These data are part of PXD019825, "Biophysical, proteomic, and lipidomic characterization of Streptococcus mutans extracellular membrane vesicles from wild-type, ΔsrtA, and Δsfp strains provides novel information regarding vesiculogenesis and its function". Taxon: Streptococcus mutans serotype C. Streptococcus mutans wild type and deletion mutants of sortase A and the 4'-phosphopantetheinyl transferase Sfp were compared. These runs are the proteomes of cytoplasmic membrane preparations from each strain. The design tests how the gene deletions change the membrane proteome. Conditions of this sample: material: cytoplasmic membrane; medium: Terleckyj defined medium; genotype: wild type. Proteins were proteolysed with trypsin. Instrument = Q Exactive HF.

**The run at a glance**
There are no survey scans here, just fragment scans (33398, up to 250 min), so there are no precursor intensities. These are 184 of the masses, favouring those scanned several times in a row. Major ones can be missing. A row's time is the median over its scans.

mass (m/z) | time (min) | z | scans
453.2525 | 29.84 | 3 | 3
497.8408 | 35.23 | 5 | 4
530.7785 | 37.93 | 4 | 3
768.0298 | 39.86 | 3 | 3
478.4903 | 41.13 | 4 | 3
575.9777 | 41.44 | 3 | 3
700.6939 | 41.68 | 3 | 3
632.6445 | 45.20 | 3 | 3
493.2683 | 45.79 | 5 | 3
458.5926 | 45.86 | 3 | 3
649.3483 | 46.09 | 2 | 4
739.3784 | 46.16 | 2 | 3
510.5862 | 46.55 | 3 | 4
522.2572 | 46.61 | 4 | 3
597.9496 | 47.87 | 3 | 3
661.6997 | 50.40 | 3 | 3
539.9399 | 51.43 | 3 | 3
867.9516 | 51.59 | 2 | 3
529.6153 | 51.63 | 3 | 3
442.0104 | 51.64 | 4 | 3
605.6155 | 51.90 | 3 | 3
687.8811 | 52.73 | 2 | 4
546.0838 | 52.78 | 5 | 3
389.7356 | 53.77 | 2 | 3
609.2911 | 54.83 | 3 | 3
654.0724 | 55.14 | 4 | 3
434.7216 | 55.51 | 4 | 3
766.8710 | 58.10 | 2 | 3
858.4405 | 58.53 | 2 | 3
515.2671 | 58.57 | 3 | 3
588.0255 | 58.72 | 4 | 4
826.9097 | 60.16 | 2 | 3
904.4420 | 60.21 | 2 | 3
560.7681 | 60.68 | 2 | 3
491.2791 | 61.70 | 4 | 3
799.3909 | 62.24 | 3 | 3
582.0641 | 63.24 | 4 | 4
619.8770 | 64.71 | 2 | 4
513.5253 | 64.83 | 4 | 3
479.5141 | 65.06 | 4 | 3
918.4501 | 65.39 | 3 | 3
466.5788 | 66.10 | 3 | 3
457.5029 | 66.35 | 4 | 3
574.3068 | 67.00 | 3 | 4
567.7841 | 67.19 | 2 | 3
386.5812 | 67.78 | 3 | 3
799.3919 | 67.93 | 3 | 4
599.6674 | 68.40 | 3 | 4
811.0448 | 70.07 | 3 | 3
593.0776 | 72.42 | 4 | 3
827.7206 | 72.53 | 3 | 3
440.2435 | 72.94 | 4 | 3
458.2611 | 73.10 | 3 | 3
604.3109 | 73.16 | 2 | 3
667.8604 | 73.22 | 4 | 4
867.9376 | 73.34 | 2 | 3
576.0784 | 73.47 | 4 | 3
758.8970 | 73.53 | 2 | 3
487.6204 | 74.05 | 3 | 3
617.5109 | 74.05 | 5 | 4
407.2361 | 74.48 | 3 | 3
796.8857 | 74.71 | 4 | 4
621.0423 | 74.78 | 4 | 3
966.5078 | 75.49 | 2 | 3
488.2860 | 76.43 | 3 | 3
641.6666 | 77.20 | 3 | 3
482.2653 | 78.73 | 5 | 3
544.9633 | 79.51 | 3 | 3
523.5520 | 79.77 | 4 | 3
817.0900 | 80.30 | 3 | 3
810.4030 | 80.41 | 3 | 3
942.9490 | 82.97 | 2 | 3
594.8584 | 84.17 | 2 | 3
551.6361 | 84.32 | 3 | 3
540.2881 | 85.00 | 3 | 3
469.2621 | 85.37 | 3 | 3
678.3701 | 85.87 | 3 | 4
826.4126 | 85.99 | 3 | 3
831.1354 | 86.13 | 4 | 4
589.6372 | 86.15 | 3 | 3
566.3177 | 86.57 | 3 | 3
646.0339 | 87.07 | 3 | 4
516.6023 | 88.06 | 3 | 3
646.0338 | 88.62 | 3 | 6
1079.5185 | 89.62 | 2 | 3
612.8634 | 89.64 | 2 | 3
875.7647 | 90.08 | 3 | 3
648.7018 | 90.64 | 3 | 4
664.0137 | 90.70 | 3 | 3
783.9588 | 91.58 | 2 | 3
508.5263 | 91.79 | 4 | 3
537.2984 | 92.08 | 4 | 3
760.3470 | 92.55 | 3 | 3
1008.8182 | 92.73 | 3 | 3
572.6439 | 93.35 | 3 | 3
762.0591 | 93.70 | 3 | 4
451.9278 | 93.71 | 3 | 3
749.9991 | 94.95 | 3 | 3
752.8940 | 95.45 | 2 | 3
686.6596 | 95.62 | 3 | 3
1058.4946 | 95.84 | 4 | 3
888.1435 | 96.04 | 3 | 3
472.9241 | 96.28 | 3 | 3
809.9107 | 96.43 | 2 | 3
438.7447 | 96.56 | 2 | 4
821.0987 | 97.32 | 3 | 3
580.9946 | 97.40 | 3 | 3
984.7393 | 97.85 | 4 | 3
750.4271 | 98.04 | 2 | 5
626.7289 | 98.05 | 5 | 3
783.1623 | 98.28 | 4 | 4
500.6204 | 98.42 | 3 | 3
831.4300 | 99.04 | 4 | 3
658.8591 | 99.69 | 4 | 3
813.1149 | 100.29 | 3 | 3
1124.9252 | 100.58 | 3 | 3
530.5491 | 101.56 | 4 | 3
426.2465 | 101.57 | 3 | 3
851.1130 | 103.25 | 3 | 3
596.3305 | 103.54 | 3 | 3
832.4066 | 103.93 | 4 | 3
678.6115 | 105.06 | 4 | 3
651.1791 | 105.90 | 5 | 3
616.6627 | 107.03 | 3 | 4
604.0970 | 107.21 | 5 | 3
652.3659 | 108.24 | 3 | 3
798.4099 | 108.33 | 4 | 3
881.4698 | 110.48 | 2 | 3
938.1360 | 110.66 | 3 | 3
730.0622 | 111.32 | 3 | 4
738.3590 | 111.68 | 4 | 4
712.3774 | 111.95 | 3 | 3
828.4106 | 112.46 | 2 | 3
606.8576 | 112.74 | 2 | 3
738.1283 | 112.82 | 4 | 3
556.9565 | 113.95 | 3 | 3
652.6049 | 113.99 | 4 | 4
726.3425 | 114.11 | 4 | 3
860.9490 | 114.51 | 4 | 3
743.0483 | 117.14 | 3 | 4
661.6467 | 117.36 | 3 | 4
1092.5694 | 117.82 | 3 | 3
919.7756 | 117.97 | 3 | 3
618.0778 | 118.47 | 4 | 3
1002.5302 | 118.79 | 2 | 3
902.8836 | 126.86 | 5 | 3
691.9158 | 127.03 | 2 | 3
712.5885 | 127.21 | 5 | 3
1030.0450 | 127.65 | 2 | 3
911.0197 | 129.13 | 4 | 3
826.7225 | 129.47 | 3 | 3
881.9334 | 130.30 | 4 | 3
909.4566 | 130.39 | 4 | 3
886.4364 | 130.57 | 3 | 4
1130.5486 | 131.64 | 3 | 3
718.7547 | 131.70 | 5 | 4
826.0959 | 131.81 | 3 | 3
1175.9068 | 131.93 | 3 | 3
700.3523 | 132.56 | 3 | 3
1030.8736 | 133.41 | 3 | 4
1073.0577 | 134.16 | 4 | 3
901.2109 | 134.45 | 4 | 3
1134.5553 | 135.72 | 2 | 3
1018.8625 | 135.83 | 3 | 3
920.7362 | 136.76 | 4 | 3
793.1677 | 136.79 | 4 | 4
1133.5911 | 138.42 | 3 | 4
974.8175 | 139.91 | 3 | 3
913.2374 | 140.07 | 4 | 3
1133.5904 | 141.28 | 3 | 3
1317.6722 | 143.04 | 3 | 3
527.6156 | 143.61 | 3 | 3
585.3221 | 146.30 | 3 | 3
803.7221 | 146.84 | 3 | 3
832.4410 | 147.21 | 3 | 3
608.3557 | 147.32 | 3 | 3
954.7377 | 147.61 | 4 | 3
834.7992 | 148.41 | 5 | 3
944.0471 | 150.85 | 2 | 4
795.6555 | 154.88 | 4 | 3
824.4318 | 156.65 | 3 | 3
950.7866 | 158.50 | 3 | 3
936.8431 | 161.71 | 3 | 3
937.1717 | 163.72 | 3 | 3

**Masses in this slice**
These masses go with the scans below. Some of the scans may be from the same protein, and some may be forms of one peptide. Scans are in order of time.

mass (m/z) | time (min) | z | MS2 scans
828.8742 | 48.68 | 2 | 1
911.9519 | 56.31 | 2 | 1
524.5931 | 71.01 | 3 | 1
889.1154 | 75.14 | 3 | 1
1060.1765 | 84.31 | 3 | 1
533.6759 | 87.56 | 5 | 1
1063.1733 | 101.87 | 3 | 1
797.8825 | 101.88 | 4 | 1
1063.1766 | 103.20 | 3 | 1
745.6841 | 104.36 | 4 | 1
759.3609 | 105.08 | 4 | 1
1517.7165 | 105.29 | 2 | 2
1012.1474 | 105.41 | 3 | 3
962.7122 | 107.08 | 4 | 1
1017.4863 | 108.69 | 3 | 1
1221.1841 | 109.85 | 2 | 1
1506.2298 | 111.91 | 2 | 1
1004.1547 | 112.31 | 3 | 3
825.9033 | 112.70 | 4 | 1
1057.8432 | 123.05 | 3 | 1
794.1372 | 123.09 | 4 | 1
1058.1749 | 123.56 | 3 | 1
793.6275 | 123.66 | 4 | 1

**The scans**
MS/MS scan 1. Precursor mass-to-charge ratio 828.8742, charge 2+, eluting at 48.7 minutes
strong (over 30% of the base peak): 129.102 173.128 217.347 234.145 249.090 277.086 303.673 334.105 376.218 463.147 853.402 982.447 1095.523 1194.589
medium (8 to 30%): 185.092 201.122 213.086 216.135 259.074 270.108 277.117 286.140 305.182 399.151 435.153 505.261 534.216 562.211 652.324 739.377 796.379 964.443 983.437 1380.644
Peptide call: M(ox)EGEVLEGGSFEAASK
Reliability: 0.99
Not ruled out: nothing close
From: NADP-dependent glyceraldehyde-3-phosphate dehydrogenase (gapN, Q59931)
Labelled peaks: 129.102: y1-H2O; 213.086: b2-CH4SO; 216.135: y2-H2O; 234.145: y2; 249.090: a2; 259.074: b2-H2O; 270.108: b3-CH4SO; 277.086: b2; 277.117: internal-FE; 286.140: internal-GEV; 305.182: y3; 334.105: b3; 376.218: y4; 399.151: b4-CH4SO; 435.153: a4; 463.147: b4; 505.261: y5; 562.211: b5; 652.324: y6; 796.379: y8; 853.402: y9; 964.443: y10-H2O; 982.447: y10; 1095.523: y11; 1194.589: y12; 1380.644: y14

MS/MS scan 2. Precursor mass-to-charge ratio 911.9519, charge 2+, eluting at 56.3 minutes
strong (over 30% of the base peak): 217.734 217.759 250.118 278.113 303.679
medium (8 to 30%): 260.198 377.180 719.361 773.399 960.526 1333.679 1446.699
Peptide call: NYVNGEWKLSENEIK
Reliability: 0.90
Not ruled out: nothing close
From: NADP-dependent glyceraldehyde-3-phosphate dehydrogenase (gapN, Q59931)
Labelled peaks: 250.118: a2; 260.198: y2; 278.113: b2; 377.180: b3; 719.361: y6; 773.399: y13(2+); 960.526: y8; 1446.699: y12

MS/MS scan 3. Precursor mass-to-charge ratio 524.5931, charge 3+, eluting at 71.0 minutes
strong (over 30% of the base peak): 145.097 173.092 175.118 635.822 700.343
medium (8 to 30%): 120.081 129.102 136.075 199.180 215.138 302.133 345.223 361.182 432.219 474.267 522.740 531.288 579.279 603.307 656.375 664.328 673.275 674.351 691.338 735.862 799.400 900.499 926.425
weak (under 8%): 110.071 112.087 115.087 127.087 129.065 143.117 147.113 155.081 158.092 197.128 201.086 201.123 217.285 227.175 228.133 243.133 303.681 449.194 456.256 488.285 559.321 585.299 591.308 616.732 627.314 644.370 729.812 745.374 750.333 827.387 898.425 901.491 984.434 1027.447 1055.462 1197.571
Peptide call: not identified

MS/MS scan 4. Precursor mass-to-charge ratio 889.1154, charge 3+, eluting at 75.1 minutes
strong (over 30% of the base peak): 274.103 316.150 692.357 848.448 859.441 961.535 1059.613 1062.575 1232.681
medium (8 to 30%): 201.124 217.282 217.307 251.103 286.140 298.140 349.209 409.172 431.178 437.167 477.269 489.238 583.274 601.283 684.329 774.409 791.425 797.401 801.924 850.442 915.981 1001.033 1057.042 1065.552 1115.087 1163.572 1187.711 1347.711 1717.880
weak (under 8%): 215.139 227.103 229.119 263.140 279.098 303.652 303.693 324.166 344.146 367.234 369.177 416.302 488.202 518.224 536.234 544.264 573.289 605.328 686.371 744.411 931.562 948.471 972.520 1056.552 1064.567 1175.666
Peptide call: SADYVEGLIN(deam)DANDKGATALTEIKR
Reliability: 0.99
Not ruled out: nothing close
From: a variant or close relative of NADP-dependent glyceraldehyde-3-phosphate dehydrogenase (gapN, Q59931)
Labelled peaks: 274.103: b3; 286.140: internal-VEG; 344.146: internal-IN(deam)D; 409.172: a4; 416.302: y3; 437.167: b4; 518.224: b5-H2O; 536.234: b5; 744.411: y14(2+); 801.924: y15(2+); 859.441: y16(2+); 915.981: y17(2+); 931.562: y8; 948.471: b9; 972.520: y18(2+); 1001.033: y19(2+); 1056.552: y20-H2O(2+); 1057.042: y20-NH3(2+); 1059.613: y10; 1065.552: y20(2+); 1115.087: y21(2+); 1187.711: y11; 1717.880: y16

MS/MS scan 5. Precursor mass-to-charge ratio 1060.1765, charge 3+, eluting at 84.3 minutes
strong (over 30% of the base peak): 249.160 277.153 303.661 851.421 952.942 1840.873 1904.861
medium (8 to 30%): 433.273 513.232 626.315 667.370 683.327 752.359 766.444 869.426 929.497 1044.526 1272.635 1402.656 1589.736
Peptide call: IYEPASGAELGSVPAM(ox)STEEVDYVYASAKK
Reliability: 0.90
Not ruled out: nothing close
From: NADP-dependent glyceraldehyde-3-phosphate dehydrogenase (gapN, Q59931)
Labelled peaks: 249.160: a2; 277.153: b2; 433.273: y4; 667.370: y6; 766.444: y7; 929.497: y8; 952.942: y17(2+); 1044.526: y9; 1272.635: y11; 1589.736: b16; 1840.873: y17-CH4SO; 1904.861: y17

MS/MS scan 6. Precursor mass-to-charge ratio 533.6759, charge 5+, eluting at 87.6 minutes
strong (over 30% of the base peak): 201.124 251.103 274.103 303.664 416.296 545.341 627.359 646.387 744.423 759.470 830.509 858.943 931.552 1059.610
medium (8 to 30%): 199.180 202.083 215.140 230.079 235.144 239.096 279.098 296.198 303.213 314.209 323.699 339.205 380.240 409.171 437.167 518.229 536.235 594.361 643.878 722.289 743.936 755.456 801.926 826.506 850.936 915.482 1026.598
Relative to scan 4, this peptide measures about 0.98 Da lighter. Recurring here: scan 4's b3, b4, b5, y3, y8, y10 and y15(2+). Shifted by that mass, divided by the ion's charge: scan 4's y16(2+) to 858.943, y17(2+) to 915.482.
Peptide call: SADYVEGLINDANDKGATALTEIKR
Reliability: 0.99
Not ruled out: nothing close
From: a variant or close relative of NADP-dependent glyceraldehyde-3-phosphate dehydrogenase (gapN, Q59931)
Labelled peaks: 202.083: internal-ND-CO; 215.140: internal-LT; 230.079: internal-ND; 251.103: internal-DY-CO; 274.103: b3; 279.098: internal-DY; 303.213: y2; 323.699: y5(2+); 380.240: y6(2+); 409.171: a4; 416.296: y3; 437.167: b4; 518.229: b5-H2O; 536.235: b5; 545.341: y4; 594.361: y11(2+); 646.387: y5; 759.470: y6; 801.926: y15(2+); 830.509: y7; 858.943: y16(2+); 915.482: y17(2+); 931.552: y8; 1059.610: y10

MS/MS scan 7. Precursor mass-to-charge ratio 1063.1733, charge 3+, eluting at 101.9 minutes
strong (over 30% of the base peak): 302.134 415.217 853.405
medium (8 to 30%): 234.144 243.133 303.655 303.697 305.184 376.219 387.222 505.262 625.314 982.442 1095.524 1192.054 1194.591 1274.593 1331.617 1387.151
Relative to scan 1, this peptide measures about 1530.76 Da heavier. Recurring here: that scan's y2, y3, y4, y5, y9, y10, y11 and y12.
Peptide call: TAEIINYAAEEGLRM(ox)EGEVLEGGSFEAASK
Reliability: 0.90
Not ruled out: nothing close
From: NADP-dependent glyceraldehyde-3-phosphate dehydrogenase (gapN, Q59931)
Labelled peaks: 234.144: y2; 243.133: internal-EI; 302.134: b3; 305.184: y3; 376.219: y4; 387.222: a4; 415.217: b4; 505.262: y5; 625.314: b6-NH3; 853.405: y9; 982.442: y10; 1095.524: y11; 1192.054: y23(2+); 1194.591: y12; 1387.151: y26(2+)

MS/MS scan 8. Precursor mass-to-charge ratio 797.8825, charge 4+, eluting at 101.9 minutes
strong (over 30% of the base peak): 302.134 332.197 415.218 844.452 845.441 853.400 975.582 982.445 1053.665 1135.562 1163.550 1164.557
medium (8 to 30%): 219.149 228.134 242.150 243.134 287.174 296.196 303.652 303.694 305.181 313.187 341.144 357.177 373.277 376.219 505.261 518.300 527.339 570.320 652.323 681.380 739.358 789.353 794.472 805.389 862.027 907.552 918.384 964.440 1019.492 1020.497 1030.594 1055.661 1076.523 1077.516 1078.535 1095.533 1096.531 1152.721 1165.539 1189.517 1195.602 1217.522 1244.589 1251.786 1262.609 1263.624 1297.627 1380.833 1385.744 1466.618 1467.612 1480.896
Peptide call: TAEIINYAAEEGLRM(ox)EGEVLEGGSFEAASK selected as M+1
Reliability: 0.85
Not ruled out: nothing close
From: NADP-dependent glyceraldehyde-3-phosphate dehydrogenase (gapN, Q59931)
Labelled peaks: 287.174: y3-H2O; 302.134: b3; 305.181: y3; 357.177: internal-LEGG; 376.219: y4; 415.218: b4; 505.261: y5; 652.323: y6; 739.358: y7; 853.400: y9; 964.440: y10-H2O; 982.445: y10; 1076.523: b10; 1077.516: y11-H2O; 1095.533: y11; 1096.531: y11 iso1; 1244.589: b12-H2O

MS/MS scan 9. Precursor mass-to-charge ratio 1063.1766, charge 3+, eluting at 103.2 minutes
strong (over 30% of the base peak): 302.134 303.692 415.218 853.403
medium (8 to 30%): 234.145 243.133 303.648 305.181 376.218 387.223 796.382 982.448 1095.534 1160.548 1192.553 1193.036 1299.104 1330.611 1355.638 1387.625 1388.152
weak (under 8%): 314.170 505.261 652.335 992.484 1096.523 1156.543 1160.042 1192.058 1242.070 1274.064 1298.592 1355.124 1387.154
The same precursor as scan 7. The peaks in common include scan 7's y3, y4, y5, y9, y10, y11, y23(2+) and y26(2+).
Peptide call: TAEIINYAAEEGLRM(ox)EGEVLEGGSFEAASK
Reliability: 0.90
Not ruled out: nothing close
From: NADP-dependent glyceraldehyde-3-phosphate dehydrogenase (gapN, Q59931)
Labelled peaks: 234.145: y2; 243.133: internal-EI; 302.134: b3; 305.181: y3; 314.170: internal-AEI; 376.218: y4; 387.223: a4; 415.218: b4; 505.261: y5; 652.335: y6; 796.382: y8; 853.403: y9; 982.448: y10; 1095.534: y11; 1156.543: y22(2+); 1192.058: y23(2+); 1192.553: y23(2+) iso1; 1330.611: y25(2+); 1387.154: y26(2+)

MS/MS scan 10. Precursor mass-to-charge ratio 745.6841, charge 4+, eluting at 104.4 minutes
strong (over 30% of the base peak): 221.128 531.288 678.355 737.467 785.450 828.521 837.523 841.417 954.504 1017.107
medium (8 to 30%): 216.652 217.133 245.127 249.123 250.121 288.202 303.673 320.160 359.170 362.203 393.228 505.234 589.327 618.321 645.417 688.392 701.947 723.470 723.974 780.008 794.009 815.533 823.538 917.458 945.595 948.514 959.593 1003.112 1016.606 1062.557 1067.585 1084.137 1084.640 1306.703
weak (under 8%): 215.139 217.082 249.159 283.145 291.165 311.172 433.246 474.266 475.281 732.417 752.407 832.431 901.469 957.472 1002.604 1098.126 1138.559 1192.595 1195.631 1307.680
Peptide call: IAVVRREPVGLVLAISPFNYPVNLAGSK
Reliability: 0.90
Not ruled out: nothing close
From: NADP-dependent glyceraldehyde-3-phosphate dehydrogenase (gapN, Q59931)
Labelled peaks: 217.133: internal-PF-CO; 245.127: internal-PF; 291.165: y3; 311.172: internal-PVN; 359.170: internal-PFN; 362.203: y4; 393.228: y8(2+); 475.281: y5; 589.327: y6; 688.392: y7; 701.947: b13(2+); 737.467: b14(2+); 785.450: y8; 794.009: b15(2+); 828.521: b16-H2O(2+); 837.523: b16(2+); 948.514: y9; 959.593: b18(2+); 1016.606: b19(2+); 1017.107: b19(2+) iso1; 1062.557: y10; 1098.126: b20(2+); 1192.595: y11-NH3
Apparently also in the isolation window: TFAIISHPDAGKTTITEQLLYFGGEIR, charge 4, m/z 745.39; its peaks: 249.123: b2; 288.202: y2; 320.160: b3; 433.246: b4; 474.266: y4; 531.288: y5; 678.355: y6; 841.417: y7; 954.504: y8; 1067.585: y9

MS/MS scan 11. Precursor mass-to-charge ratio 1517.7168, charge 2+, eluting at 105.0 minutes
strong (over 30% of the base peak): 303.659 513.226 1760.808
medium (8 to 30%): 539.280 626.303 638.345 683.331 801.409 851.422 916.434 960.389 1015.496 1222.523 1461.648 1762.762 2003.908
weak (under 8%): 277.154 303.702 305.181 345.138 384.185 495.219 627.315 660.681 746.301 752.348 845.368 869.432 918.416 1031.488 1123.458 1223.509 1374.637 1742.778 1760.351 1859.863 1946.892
Peptide call: IYEPASGAELGSVPAMSTEEVDYVYASAK
Reliability: 0.99
Not ruled out: nothing close
From: NADP-dependent glyceraldehyde-3-phosphate dehydrogenase (gapN, Q59931)
Labelled peaks: 277.154: b2; 305.181: y3; 345.138: internal-SGAE; 384.185: internal-PASGA; 513.226: internal-PASGAE; 539.280: y5; 638.345: y6; 801.409: y7; 916.434: y8; 918.416: b9; 1015.496: y9; 1031.488: b10; 1374.637: y12; 1461.648: y13; 1742.778: y16-H2O; 1760.808: y16; 1859.863: y17; 1946.892: y18; 2003.908: y19

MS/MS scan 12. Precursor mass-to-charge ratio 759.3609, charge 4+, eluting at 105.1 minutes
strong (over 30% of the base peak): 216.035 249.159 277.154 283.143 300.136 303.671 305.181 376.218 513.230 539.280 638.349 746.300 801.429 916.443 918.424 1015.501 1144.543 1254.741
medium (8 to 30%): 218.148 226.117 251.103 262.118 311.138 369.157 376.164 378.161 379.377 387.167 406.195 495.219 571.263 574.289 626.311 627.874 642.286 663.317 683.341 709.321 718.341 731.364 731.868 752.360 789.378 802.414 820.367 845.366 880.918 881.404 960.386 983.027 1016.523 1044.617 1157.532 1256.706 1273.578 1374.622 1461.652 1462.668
The same neutral mass as scan 11, in a different charge state and at about the same time. The peaks in common include scan 11's b9, y3, y5, y6, y8, y9, y12 and y13.
Peptide call: IYEPASGAELGSVPAMSTEEVDYVYASAK
Reliability: 0.99
Not ruled out: nothing close
From: NADP-dependent glyceraldehyde-3-phosphate dehydrogenase (gapN, Q59931)
Labelled peaks: 218.148: y2; 249.159: a2; 277.154: b2; 300.136: internal-PAM; 305.181: y3; 376.218: y4; 387.167: internal-PAMS; 406.195: b3; 513.230: internal-PASGAE; 539.280: y5; 574.289: b5; 638.349: y6; 718.341: b7; 789.378: b8; 801.429: y7; 880.918: y16(2+); 916.443: y8; 918.424: b9; 1015.501: y9; 1144.543: y10; 1157.532: b12-H2O; 1273.578: y11; 1374.622: y12; 1461.652: y13

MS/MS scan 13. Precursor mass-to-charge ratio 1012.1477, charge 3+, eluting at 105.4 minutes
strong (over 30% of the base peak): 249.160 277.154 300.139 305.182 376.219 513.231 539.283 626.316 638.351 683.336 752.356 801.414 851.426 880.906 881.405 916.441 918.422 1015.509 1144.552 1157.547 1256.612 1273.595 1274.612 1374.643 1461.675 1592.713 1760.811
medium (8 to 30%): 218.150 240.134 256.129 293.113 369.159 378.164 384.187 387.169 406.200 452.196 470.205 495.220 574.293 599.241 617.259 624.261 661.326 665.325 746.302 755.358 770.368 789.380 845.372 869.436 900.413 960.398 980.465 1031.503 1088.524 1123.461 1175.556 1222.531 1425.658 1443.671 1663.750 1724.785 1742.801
The same neutral mass as scan 11, in a different charge state and at about the same time. Recurring here: scan 11's y5, y6, y7, y8, y9, y12, y13 and y16.
Peptide call: IYEPASGAELGSVPAMSTEEVDYVYASAK
Reliability: 0.99
Not ruled out: nothing close
From: NADP-dependent glyceraldehyde-3-phosphate dehydrogenase (gapN, Q59931)
Labelled peaks: 218.150: y2; 249.160: a2; 256.129: internal-PAS; 277.154: b2; 293.113: internal-YE; 300.139: internal-PAM; 305.182: y3; 376.219: y4; 378.164: internal-VDY; 384.187: internal-PASGA; 387.169: internal-PAMS; 406.200: b3; 513.231: internal-PASGAE; 539.283: y5; 574.293: b5; 617.259: internal-PAMSTE; 638.351: y6; 789.380: b8; 801.414: y7; 880.906: y16(2+); 881.405: y16(2+) iso1; 900.413: b9-H2O; 916.441: y8; 918.422: b9; 1015.509: y9; 1031.503: b10; 1088.524: b11; 1144.552: y10; 1157.547: b12-H2O; 1175.556: b12; 1256.612: b13-H2O; 1273.595: y11; 1374.643: y12; 1443.671: y13-H2O; 1461.675: y13; 1592.713: y14; 1663.750: y15; 1742.801: y16-H2O; 1760.811: y16

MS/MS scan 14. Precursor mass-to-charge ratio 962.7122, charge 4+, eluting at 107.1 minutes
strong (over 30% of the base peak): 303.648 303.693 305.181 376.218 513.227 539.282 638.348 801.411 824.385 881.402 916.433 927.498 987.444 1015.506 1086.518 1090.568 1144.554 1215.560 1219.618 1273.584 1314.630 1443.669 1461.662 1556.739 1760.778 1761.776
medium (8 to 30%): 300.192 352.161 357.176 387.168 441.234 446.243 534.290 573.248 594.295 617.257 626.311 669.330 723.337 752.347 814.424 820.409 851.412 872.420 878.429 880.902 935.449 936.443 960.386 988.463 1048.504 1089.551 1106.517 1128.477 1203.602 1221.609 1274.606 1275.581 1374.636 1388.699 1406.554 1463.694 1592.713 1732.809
Relative to scan 13, the neutral mass is about 813.40 Da heavier. Shared peaks include scan 13's y9, y10, y11, y12, y13, y14, y16 and y16(2+). Moved by the same mass: scan 13's b2 to 1090.568 (b9 here), b3 to 1219.618 (b10 here).
Peptide call: LSENEIKIYEPASGAELGSVPAMSTEEVDYVYASAK
Reliability: 0.90
Not ruled out: nothing close
From: NADP-dependent glyceraldehyde-3-phosphate dehydrogenase (gapN, Q59931)
Labelled peaks: 305.181: y3; 357.176: internal-NEI; 376.218: y4; 387.168: internal-PAMS; 513.227: internal-PASGAE; 534.290: internal-KIYE; 539.282: y5; 573.248: b5; 617.257: internal-PAMSTE; 638.348: y6; 801.411: y7; 814.424: b7; 880.902: y16(2+); 916.433: y8; 927.498: b8; 1015.506: y9; 1090.568: b9; 1144.554: y10; 1219.618: b10; 1273.584: y11; 1374.636: y12; 1443.669: y13-H2O; 1461.662: y13; 1592.713: y14; 1760.778: y16; 1761.776: y16 iso1

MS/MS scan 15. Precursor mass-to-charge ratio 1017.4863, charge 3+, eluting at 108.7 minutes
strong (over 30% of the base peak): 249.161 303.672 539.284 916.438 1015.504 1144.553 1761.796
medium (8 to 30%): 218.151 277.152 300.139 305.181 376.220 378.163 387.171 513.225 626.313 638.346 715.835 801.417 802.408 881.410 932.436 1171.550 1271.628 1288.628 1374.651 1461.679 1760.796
Compared with scan 13, this peptide measures about 16.02 Da heavier. The peaks in common include scan 13's y5, y6, y7, y8, y9, y10, y12 and y13.
Peptide call: IYEPASGAELGSVPAM(ox)STEEVDYVYASAK
Reliability: 0.90
Not ruled out: nothing close
From: NADP-dependent glyceraldehyde-3-phosphate dehydrogenase (gapN, Q59931)
Labelled peaks: 218.151: y2; 249.161: a2; 277.152: b2; 305.181: y3; 376.220: y4; 378.163: internal-VDY; 539.284: y5; 638.346: y6; 801.417: y7; 916.438: y8; 1015.504: y9; 1144.553: y10; 1374.651: y12; 1461.679: y13

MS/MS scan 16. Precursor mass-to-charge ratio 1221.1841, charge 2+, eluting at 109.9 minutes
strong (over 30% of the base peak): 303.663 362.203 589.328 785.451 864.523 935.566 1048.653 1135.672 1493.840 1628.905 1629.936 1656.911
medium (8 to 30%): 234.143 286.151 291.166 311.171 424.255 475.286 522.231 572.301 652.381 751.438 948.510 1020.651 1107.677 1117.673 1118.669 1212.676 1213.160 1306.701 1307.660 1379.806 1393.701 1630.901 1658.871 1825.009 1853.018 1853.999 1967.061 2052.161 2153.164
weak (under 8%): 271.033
Relative to scan 10, the neutral mass is about 538.35 Da lighter. Recurring here: that scan's y3, y4, y5, y6, y8 and y9.
Peptide call: REPVGLVLAISPFNYPVNLAGSK
Reliability: 0.99
Not ruled out: nothing close
From: NADP-dependent glyceraldehyde-3-phosphate dehydrogenase (gapN, Q59931)
Labelled peaks: 234.143: y2; 286.151: b2; 291.166: y3; 311.171: internal-PVN; 362.203: y4; 424.255: internal-PVNL; 475.286: y5; 522.231: internal-PFNY; 572.301: y6-NH3; 589.328: y6; 652.381: b6; 751.438: b7; 785.451: y8; 864.523: b8; 935.566: b9; 948.510: y9; 1020.651: a10; 1048.653: b10; 1117.673: b11-H2O; 1118.669: b11-NH3; 1135.672: b11; 1212.676: precursor-NH3(2+); 1306.701: y12; 1379.806: b13; 1393.701: y13; 1493.840: b14; 1628.905: a15; 1656.911: b15; 1853.018: b17; 1967.061: b18

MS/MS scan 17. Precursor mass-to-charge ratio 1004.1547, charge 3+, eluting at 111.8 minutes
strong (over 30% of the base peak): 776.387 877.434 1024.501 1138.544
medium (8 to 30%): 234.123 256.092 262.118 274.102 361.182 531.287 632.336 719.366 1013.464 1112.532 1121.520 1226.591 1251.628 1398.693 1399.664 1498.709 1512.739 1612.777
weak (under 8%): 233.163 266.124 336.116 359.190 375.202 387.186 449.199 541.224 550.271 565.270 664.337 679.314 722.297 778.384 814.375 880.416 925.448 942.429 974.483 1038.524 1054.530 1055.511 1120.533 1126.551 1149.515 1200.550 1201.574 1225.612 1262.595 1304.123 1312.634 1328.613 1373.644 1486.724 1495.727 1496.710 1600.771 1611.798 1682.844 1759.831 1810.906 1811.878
Peptide call: GSEIGDYIVEHQAVNFINFTGSTGIGER
Reliability: 0.99
Not ruled out: nothing close
From: NADP-dependent glyceraldehyde-3-phosphate dehydrogenase (gapN, Q59931)
Labelled peaks: 234.123: internal-NF-CO; 256.092: b3-H2O; 262.118: internal-NF; 266.124: internal-HQ; 274.102: b3; 336.116: internal-GDY; 359.190: a4; 361.182: y3; 375.202: internal-NFI; 387.186: b4; 449.199: internal-IGDY; 531.287: y5; 541.224: b6-H2O; 632.336: y6; 719.366: y7; 722.297: b7; 776.387: y8; 877.434: y9; 880.416: b16(2+); 974.483: y18(2+); 1024.501: y10; 1120.533: y11-H2O; 1121.520: y11-NH3; 1138.544: y11; 1200.550: b11; 1251.628: y12; 1304.123: y24-NH3(2+); 1312.634: y24(2+); 1328.613: b12; 1398.693: y13; 1498.709: b14; 1512.739: y14; 1611.798: y15; 1682.844: y16; 1759.831: b16; 1810.906: y17

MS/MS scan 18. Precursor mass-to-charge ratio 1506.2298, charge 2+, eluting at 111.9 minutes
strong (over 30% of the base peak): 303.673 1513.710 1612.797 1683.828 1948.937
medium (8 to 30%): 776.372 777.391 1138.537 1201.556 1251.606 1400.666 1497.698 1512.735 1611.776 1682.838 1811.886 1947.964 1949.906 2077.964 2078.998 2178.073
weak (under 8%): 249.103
Peptide call: GSEIGDYIVEHQ(deam)AVNFINFTGSTGIGER
Reliability: 0.30
Not ruled out: GSEIGDYIVEHQAVN(deam)FINFTGSTGIGER (confidence 0.15); GSEIGDYIVEHQAVNFINFTGSTGIGER selected as M+1 (confidence 0.10)
From: NADP-dependent glyceraldehyde-3-phosphate dehydrogenase (gapN, Q59931), if the peptide is right
Labelled peaks (best match): 1138.537: y11; 1497.698: precursor-NH3(2+); 1512.735: y14; 1682.838: y16; 1811.886: y17; 1948.937: y18; 2077.964: y19

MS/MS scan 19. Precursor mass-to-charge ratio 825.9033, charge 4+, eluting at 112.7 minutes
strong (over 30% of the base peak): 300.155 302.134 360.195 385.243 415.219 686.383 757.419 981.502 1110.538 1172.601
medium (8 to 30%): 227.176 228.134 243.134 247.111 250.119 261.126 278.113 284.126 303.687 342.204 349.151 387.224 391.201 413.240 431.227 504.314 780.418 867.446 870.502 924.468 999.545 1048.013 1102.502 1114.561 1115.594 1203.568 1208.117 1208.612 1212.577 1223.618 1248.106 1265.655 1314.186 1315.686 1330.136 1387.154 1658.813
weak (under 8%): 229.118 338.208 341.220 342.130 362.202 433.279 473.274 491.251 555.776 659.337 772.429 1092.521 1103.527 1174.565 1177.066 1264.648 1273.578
Relative to scan 9, the neutral mass is about 113.08 Da heavier. Shared peaks include scan 9's b3 and b4. Moved by the same mass, divided by the ion's charge: scan 9's y25(2+) to 1387.154 (y26(2+) here).
Peptide call: TAEIIN(deam)YAAEEGLRMEGEVLEGGSFEAASKK
Reliability: 0.80
Not ruled out: TAEIINYAAEEGLRMEGEVLEGGSFEAASKK selected as M+1 (confidence 0.10)
From: NADP-dependent glyceraldehyde-3-phosphate dehydrogenase (gapN, Q59931)
Labelled peaks (best match): 284.126: b3-H2O; 300.155: internal-EGL; 302.134: b3; 342.204: internal-IIN(deam); 349.151: internal-GGSF; 387.224: a4; 415.219: b4; 433.279: y4; 491.251: y10(2+); 504.314: y5; 555.776: y11(2+); 780.418: y7; 867.446: y8; 924.468: y9; 981.502: y10; 1048.013: y20(2+); 1092.521: y11-H2O; 1103.527: y21-H2O(2+); 1110.538: y11; 1177.066: y22(2+); 1203.568: y23-H2O(2+); 1212.577: y23(2+); 1223.618: y12; 1248.106: y24(2+); 1387.154: y26(2+)

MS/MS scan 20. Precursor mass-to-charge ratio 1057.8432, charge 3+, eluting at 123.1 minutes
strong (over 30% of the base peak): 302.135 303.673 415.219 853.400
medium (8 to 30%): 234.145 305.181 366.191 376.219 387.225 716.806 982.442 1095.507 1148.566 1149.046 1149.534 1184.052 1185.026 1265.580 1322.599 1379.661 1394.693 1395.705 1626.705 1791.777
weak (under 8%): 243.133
Relative to scan 7, the neutral mass is about 15.99 Da lighter. Shared peaks include that scan's b3, b4, y2, y3, y4, y9 and y10. Moved by the same mass, divided by the ion's charge: scan 7's y23(2+) to 1184.052.
Peptide call: TAEIINYAAEEGLRMEGEVLEGGSFEAASK
Reliability: 0.90
Not ruled out: nothing close
From: NADP-dependent glyceraldehyde-3-phosphate dehydrogenase (gapN, Q59931)
Labelled peaks: 234.145: y2; 243.133: internal-EI; 302.135: b3; 305.181: y3; 376.219: y4; 387.225: a4; 415.219: b4; 853.400: y9; 982.442: y10; 1184.052: y23(2+); 1265.580: y24(2+); 1322.599: y25(2+)

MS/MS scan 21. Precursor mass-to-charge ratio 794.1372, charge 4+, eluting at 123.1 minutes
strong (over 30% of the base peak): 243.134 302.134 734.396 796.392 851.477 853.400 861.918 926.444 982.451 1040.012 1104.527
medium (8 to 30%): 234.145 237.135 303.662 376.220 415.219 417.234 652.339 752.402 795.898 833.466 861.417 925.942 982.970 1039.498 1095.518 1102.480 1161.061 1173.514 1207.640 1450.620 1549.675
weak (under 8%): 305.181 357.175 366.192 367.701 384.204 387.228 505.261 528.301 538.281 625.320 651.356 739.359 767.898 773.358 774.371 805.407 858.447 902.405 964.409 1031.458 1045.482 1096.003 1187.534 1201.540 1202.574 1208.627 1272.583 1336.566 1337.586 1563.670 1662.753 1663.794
Peptide call: TAEIINYAAEEGLRMEGEVLEGGSFEAASK selected as M+2
Reliability: 0.90
Not ruled out: nothing close
From: NADP-dependent glyceraldehyde-3-phosphate dehydrogenase (gapN, Q59931)
Labelled peaks: 234.145: y2; 243.134: internal-EI; 302.134: b3; 305.181: y3; 357.175: internal-LEGG; 376.220: y4; 415.219: b4; 505.261: y5; 528.301: b5; 625.320: b6-NH3; 652.339: y6; 739.359: y7; 796.392: y8; 805.407: b7; 853.400: y9; 858.447: b8-H2O; 982.451: y10; 1039.498: y20-H2O(2+); 1095.518: y11

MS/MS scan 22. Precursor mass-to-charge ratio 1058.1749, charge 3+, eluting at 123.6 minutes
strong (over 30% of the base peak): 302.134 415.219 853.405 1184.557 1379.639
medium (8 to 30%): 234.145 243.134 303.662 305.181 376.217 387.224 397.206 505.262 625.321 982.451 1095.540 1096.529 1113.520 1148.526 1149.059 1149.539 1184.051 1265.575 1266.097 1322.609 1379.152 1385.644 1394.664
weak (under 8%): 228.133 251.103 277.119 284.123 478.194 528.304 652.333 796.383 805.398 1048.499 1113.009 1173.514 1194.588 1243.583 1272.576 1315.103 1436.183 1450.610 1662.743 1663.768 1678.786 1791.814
Peptide call: TAEIINYAAEEGLRMEGEVLEGGSFEAASK selected as M+1
Reliability: 0.98
Not ruled out: nothing close
From: NADP-dependent glyceraldehyde-3-phosphate dehydrogenase (gapN, Q59931)
Labelled peaks: 228.133: internal-IN; 234.145: y2; 243.134: internal-EI; 277.119: internal-FE; 284.123: b3-H2O; 302.134: b3; 305.181: y3; 376.217: y4; 387.224: a4; 397.206: b4-H2O; 415.219: b4; 505.262: y5; 528.304: b5; 625.321: b6-NH3; 652.333: y6; 796.383: y8; 805.398: b7; 853.405: y9; 982.451: y10; 1048.499: y20(2+); 1095.540: y11; 1113.009: y21(2+); 1113.520: y21(2+) iso1; 1148.526: y22(2+); 1184.051: y23(2+); 1184.557: y23(2+) iso1; 1194.588: y12; 1265.575: y24(2+); 1322.609: y25(2+); 1379.152: y26(2+)

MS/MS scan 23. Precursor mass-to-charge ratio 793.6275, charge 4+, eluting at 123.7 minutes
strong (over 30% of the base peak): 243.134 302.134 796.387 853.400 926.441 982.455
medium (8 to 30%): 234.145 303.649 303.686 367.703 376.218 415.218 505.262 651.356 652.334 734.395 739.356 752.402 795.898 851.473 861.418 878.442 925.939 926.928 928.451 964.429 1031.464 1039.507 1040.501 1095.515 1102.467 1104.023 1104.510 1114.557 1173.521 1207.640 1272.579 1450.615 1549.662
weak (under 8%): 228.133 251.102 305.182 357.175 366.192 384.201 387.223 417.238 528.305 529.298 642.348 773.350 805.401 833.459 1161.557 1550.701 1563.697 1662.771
Same neutral mass as scan 20, at another charge. Shared peaks include scan 20's b3, b4, y2, y3, y4, y9 and y10.
Peptide call: TAEIINYAAEEGLRMEGEVLEGGSFEAASK
Reliability: 0.90
Not ruled out: nothing close
From: NADP-dependent glyceraldehyde-3-phosphate dehydrogenase (gapN, Q59931)
Labelled peaks: 228.133: internal-IN; 234.145: y2; 243.134: internal-EI; 302.134: b3; 305.182: y3; 357.175: internal-LEGG; 376.218: y4; 387.223: a4; 415.218: b4; 505.262: y5; 528.305: b5; 642.348: b6; 652.334: y6; 739.356: y7; 796.387: y8; 805.401: b7; 853.400: y9; 964.429: y10-H2O; 982.455: y10; 1039.507: y20-H2O(2+); 1095.515: y11; 1104.023: y21-H2O(2+); 1104.510: y21-NH3(2+)

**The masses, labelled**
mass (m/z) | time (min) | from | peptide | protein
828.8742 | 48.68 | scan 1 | M(ox)EGEVLEGGSFEAASK | gapN
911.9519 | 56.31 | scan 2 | NYVNGEWKLSENEIK | gapN
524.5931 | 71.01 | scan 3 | no label | -
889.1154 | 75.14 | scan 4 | SADYVEGLIN(deam)DANDKGATALTEIKR | a variant or close relative of gapN
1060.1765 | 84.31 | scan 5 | IYEPASGAELGSVPAM(ox)STEEVDYVYASAKK | gapN
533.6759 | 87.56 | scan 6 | SADYVEGLINDANDKGATALTEIKR | a variant or close relative of gapN
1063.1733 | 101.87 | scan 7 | TAEIINYAAEEGLRM(ox)EGEVLEGGSFEAASK | gapN
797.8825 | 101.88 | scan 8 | TAEIINYAAEEGLRM(ox)EGEVLEGGSFEAASK selected as M+1 | gapN
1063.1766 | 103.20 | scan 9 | TAEIINYAAEEGLRM(ox)EGEVLEGGSFEAASK | gapN
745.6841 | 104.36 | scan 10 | IAVVRREPVGLVLAISPFNYPVNLAGSK | gapN
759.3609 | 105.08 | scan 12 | IYEPASGAELGSVPAMSTEEVDYVYASAK | gapN
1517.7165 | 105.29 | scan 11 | IYEPASGAELGSVPAMSTEEVDYVYASAK | gapN
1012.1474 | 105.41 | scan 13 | IYEPASGAELGSVPAMSTEEVDYVYASAK | gapN
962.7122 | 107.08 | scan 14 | LSENEIKIYEPASGAELGSVPAMSTEEVDYVYASAK | gapN
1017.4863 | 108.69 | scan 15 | IYEPASGAELGSVPAM(ox)STEEVDYVYASAK | gapN
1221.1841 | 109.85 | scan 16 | REPVGLVLAISPFNYPVNLAGSK | gapN
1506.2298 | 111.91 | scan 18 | GSEIGDYIVEHQ(deam)AVNFINFTGSTGIGER (only a guess) | gapN, if the peptide is right
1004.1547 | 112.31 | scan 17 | GSEIGDYIVEHQAVNFINFTGSTGIGER | gapN
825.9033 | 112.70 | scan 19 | TAEIIN(deam)YAAEEGLRMEGEVLEGGSFEAASKK (uncertain) | gapN
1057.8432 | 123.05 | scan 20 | TAEIINYAAEEGLRMEGEVLEGGSFEAASK | gapN
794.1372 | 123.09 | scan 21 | TAEIINYAAEEGLRMEGEVLEGGSFEAASK selected as M+2 | gapN
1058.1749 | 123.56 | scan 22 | TAEIINYAAEEGLRMEGEVLEGGSFEAASK selected as M+1 | gapN
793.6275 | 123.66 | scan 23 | TAEIINYAAEEGLRMEGEVLEGGSFEAASK | gapN

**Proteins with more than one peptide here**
- Scans 1, 2, 4, 5, 6, 7, 8, 9, 10, 11, 12, 13, 14, 15, 16, 17, 19, 20, 21, 22 and 23: 11 peptides of NADP-dependent glyceraldehyde-3-phosphate dehydrogenase (gapN, Q59931) or of its close relatives. Scan 18 may belong here too.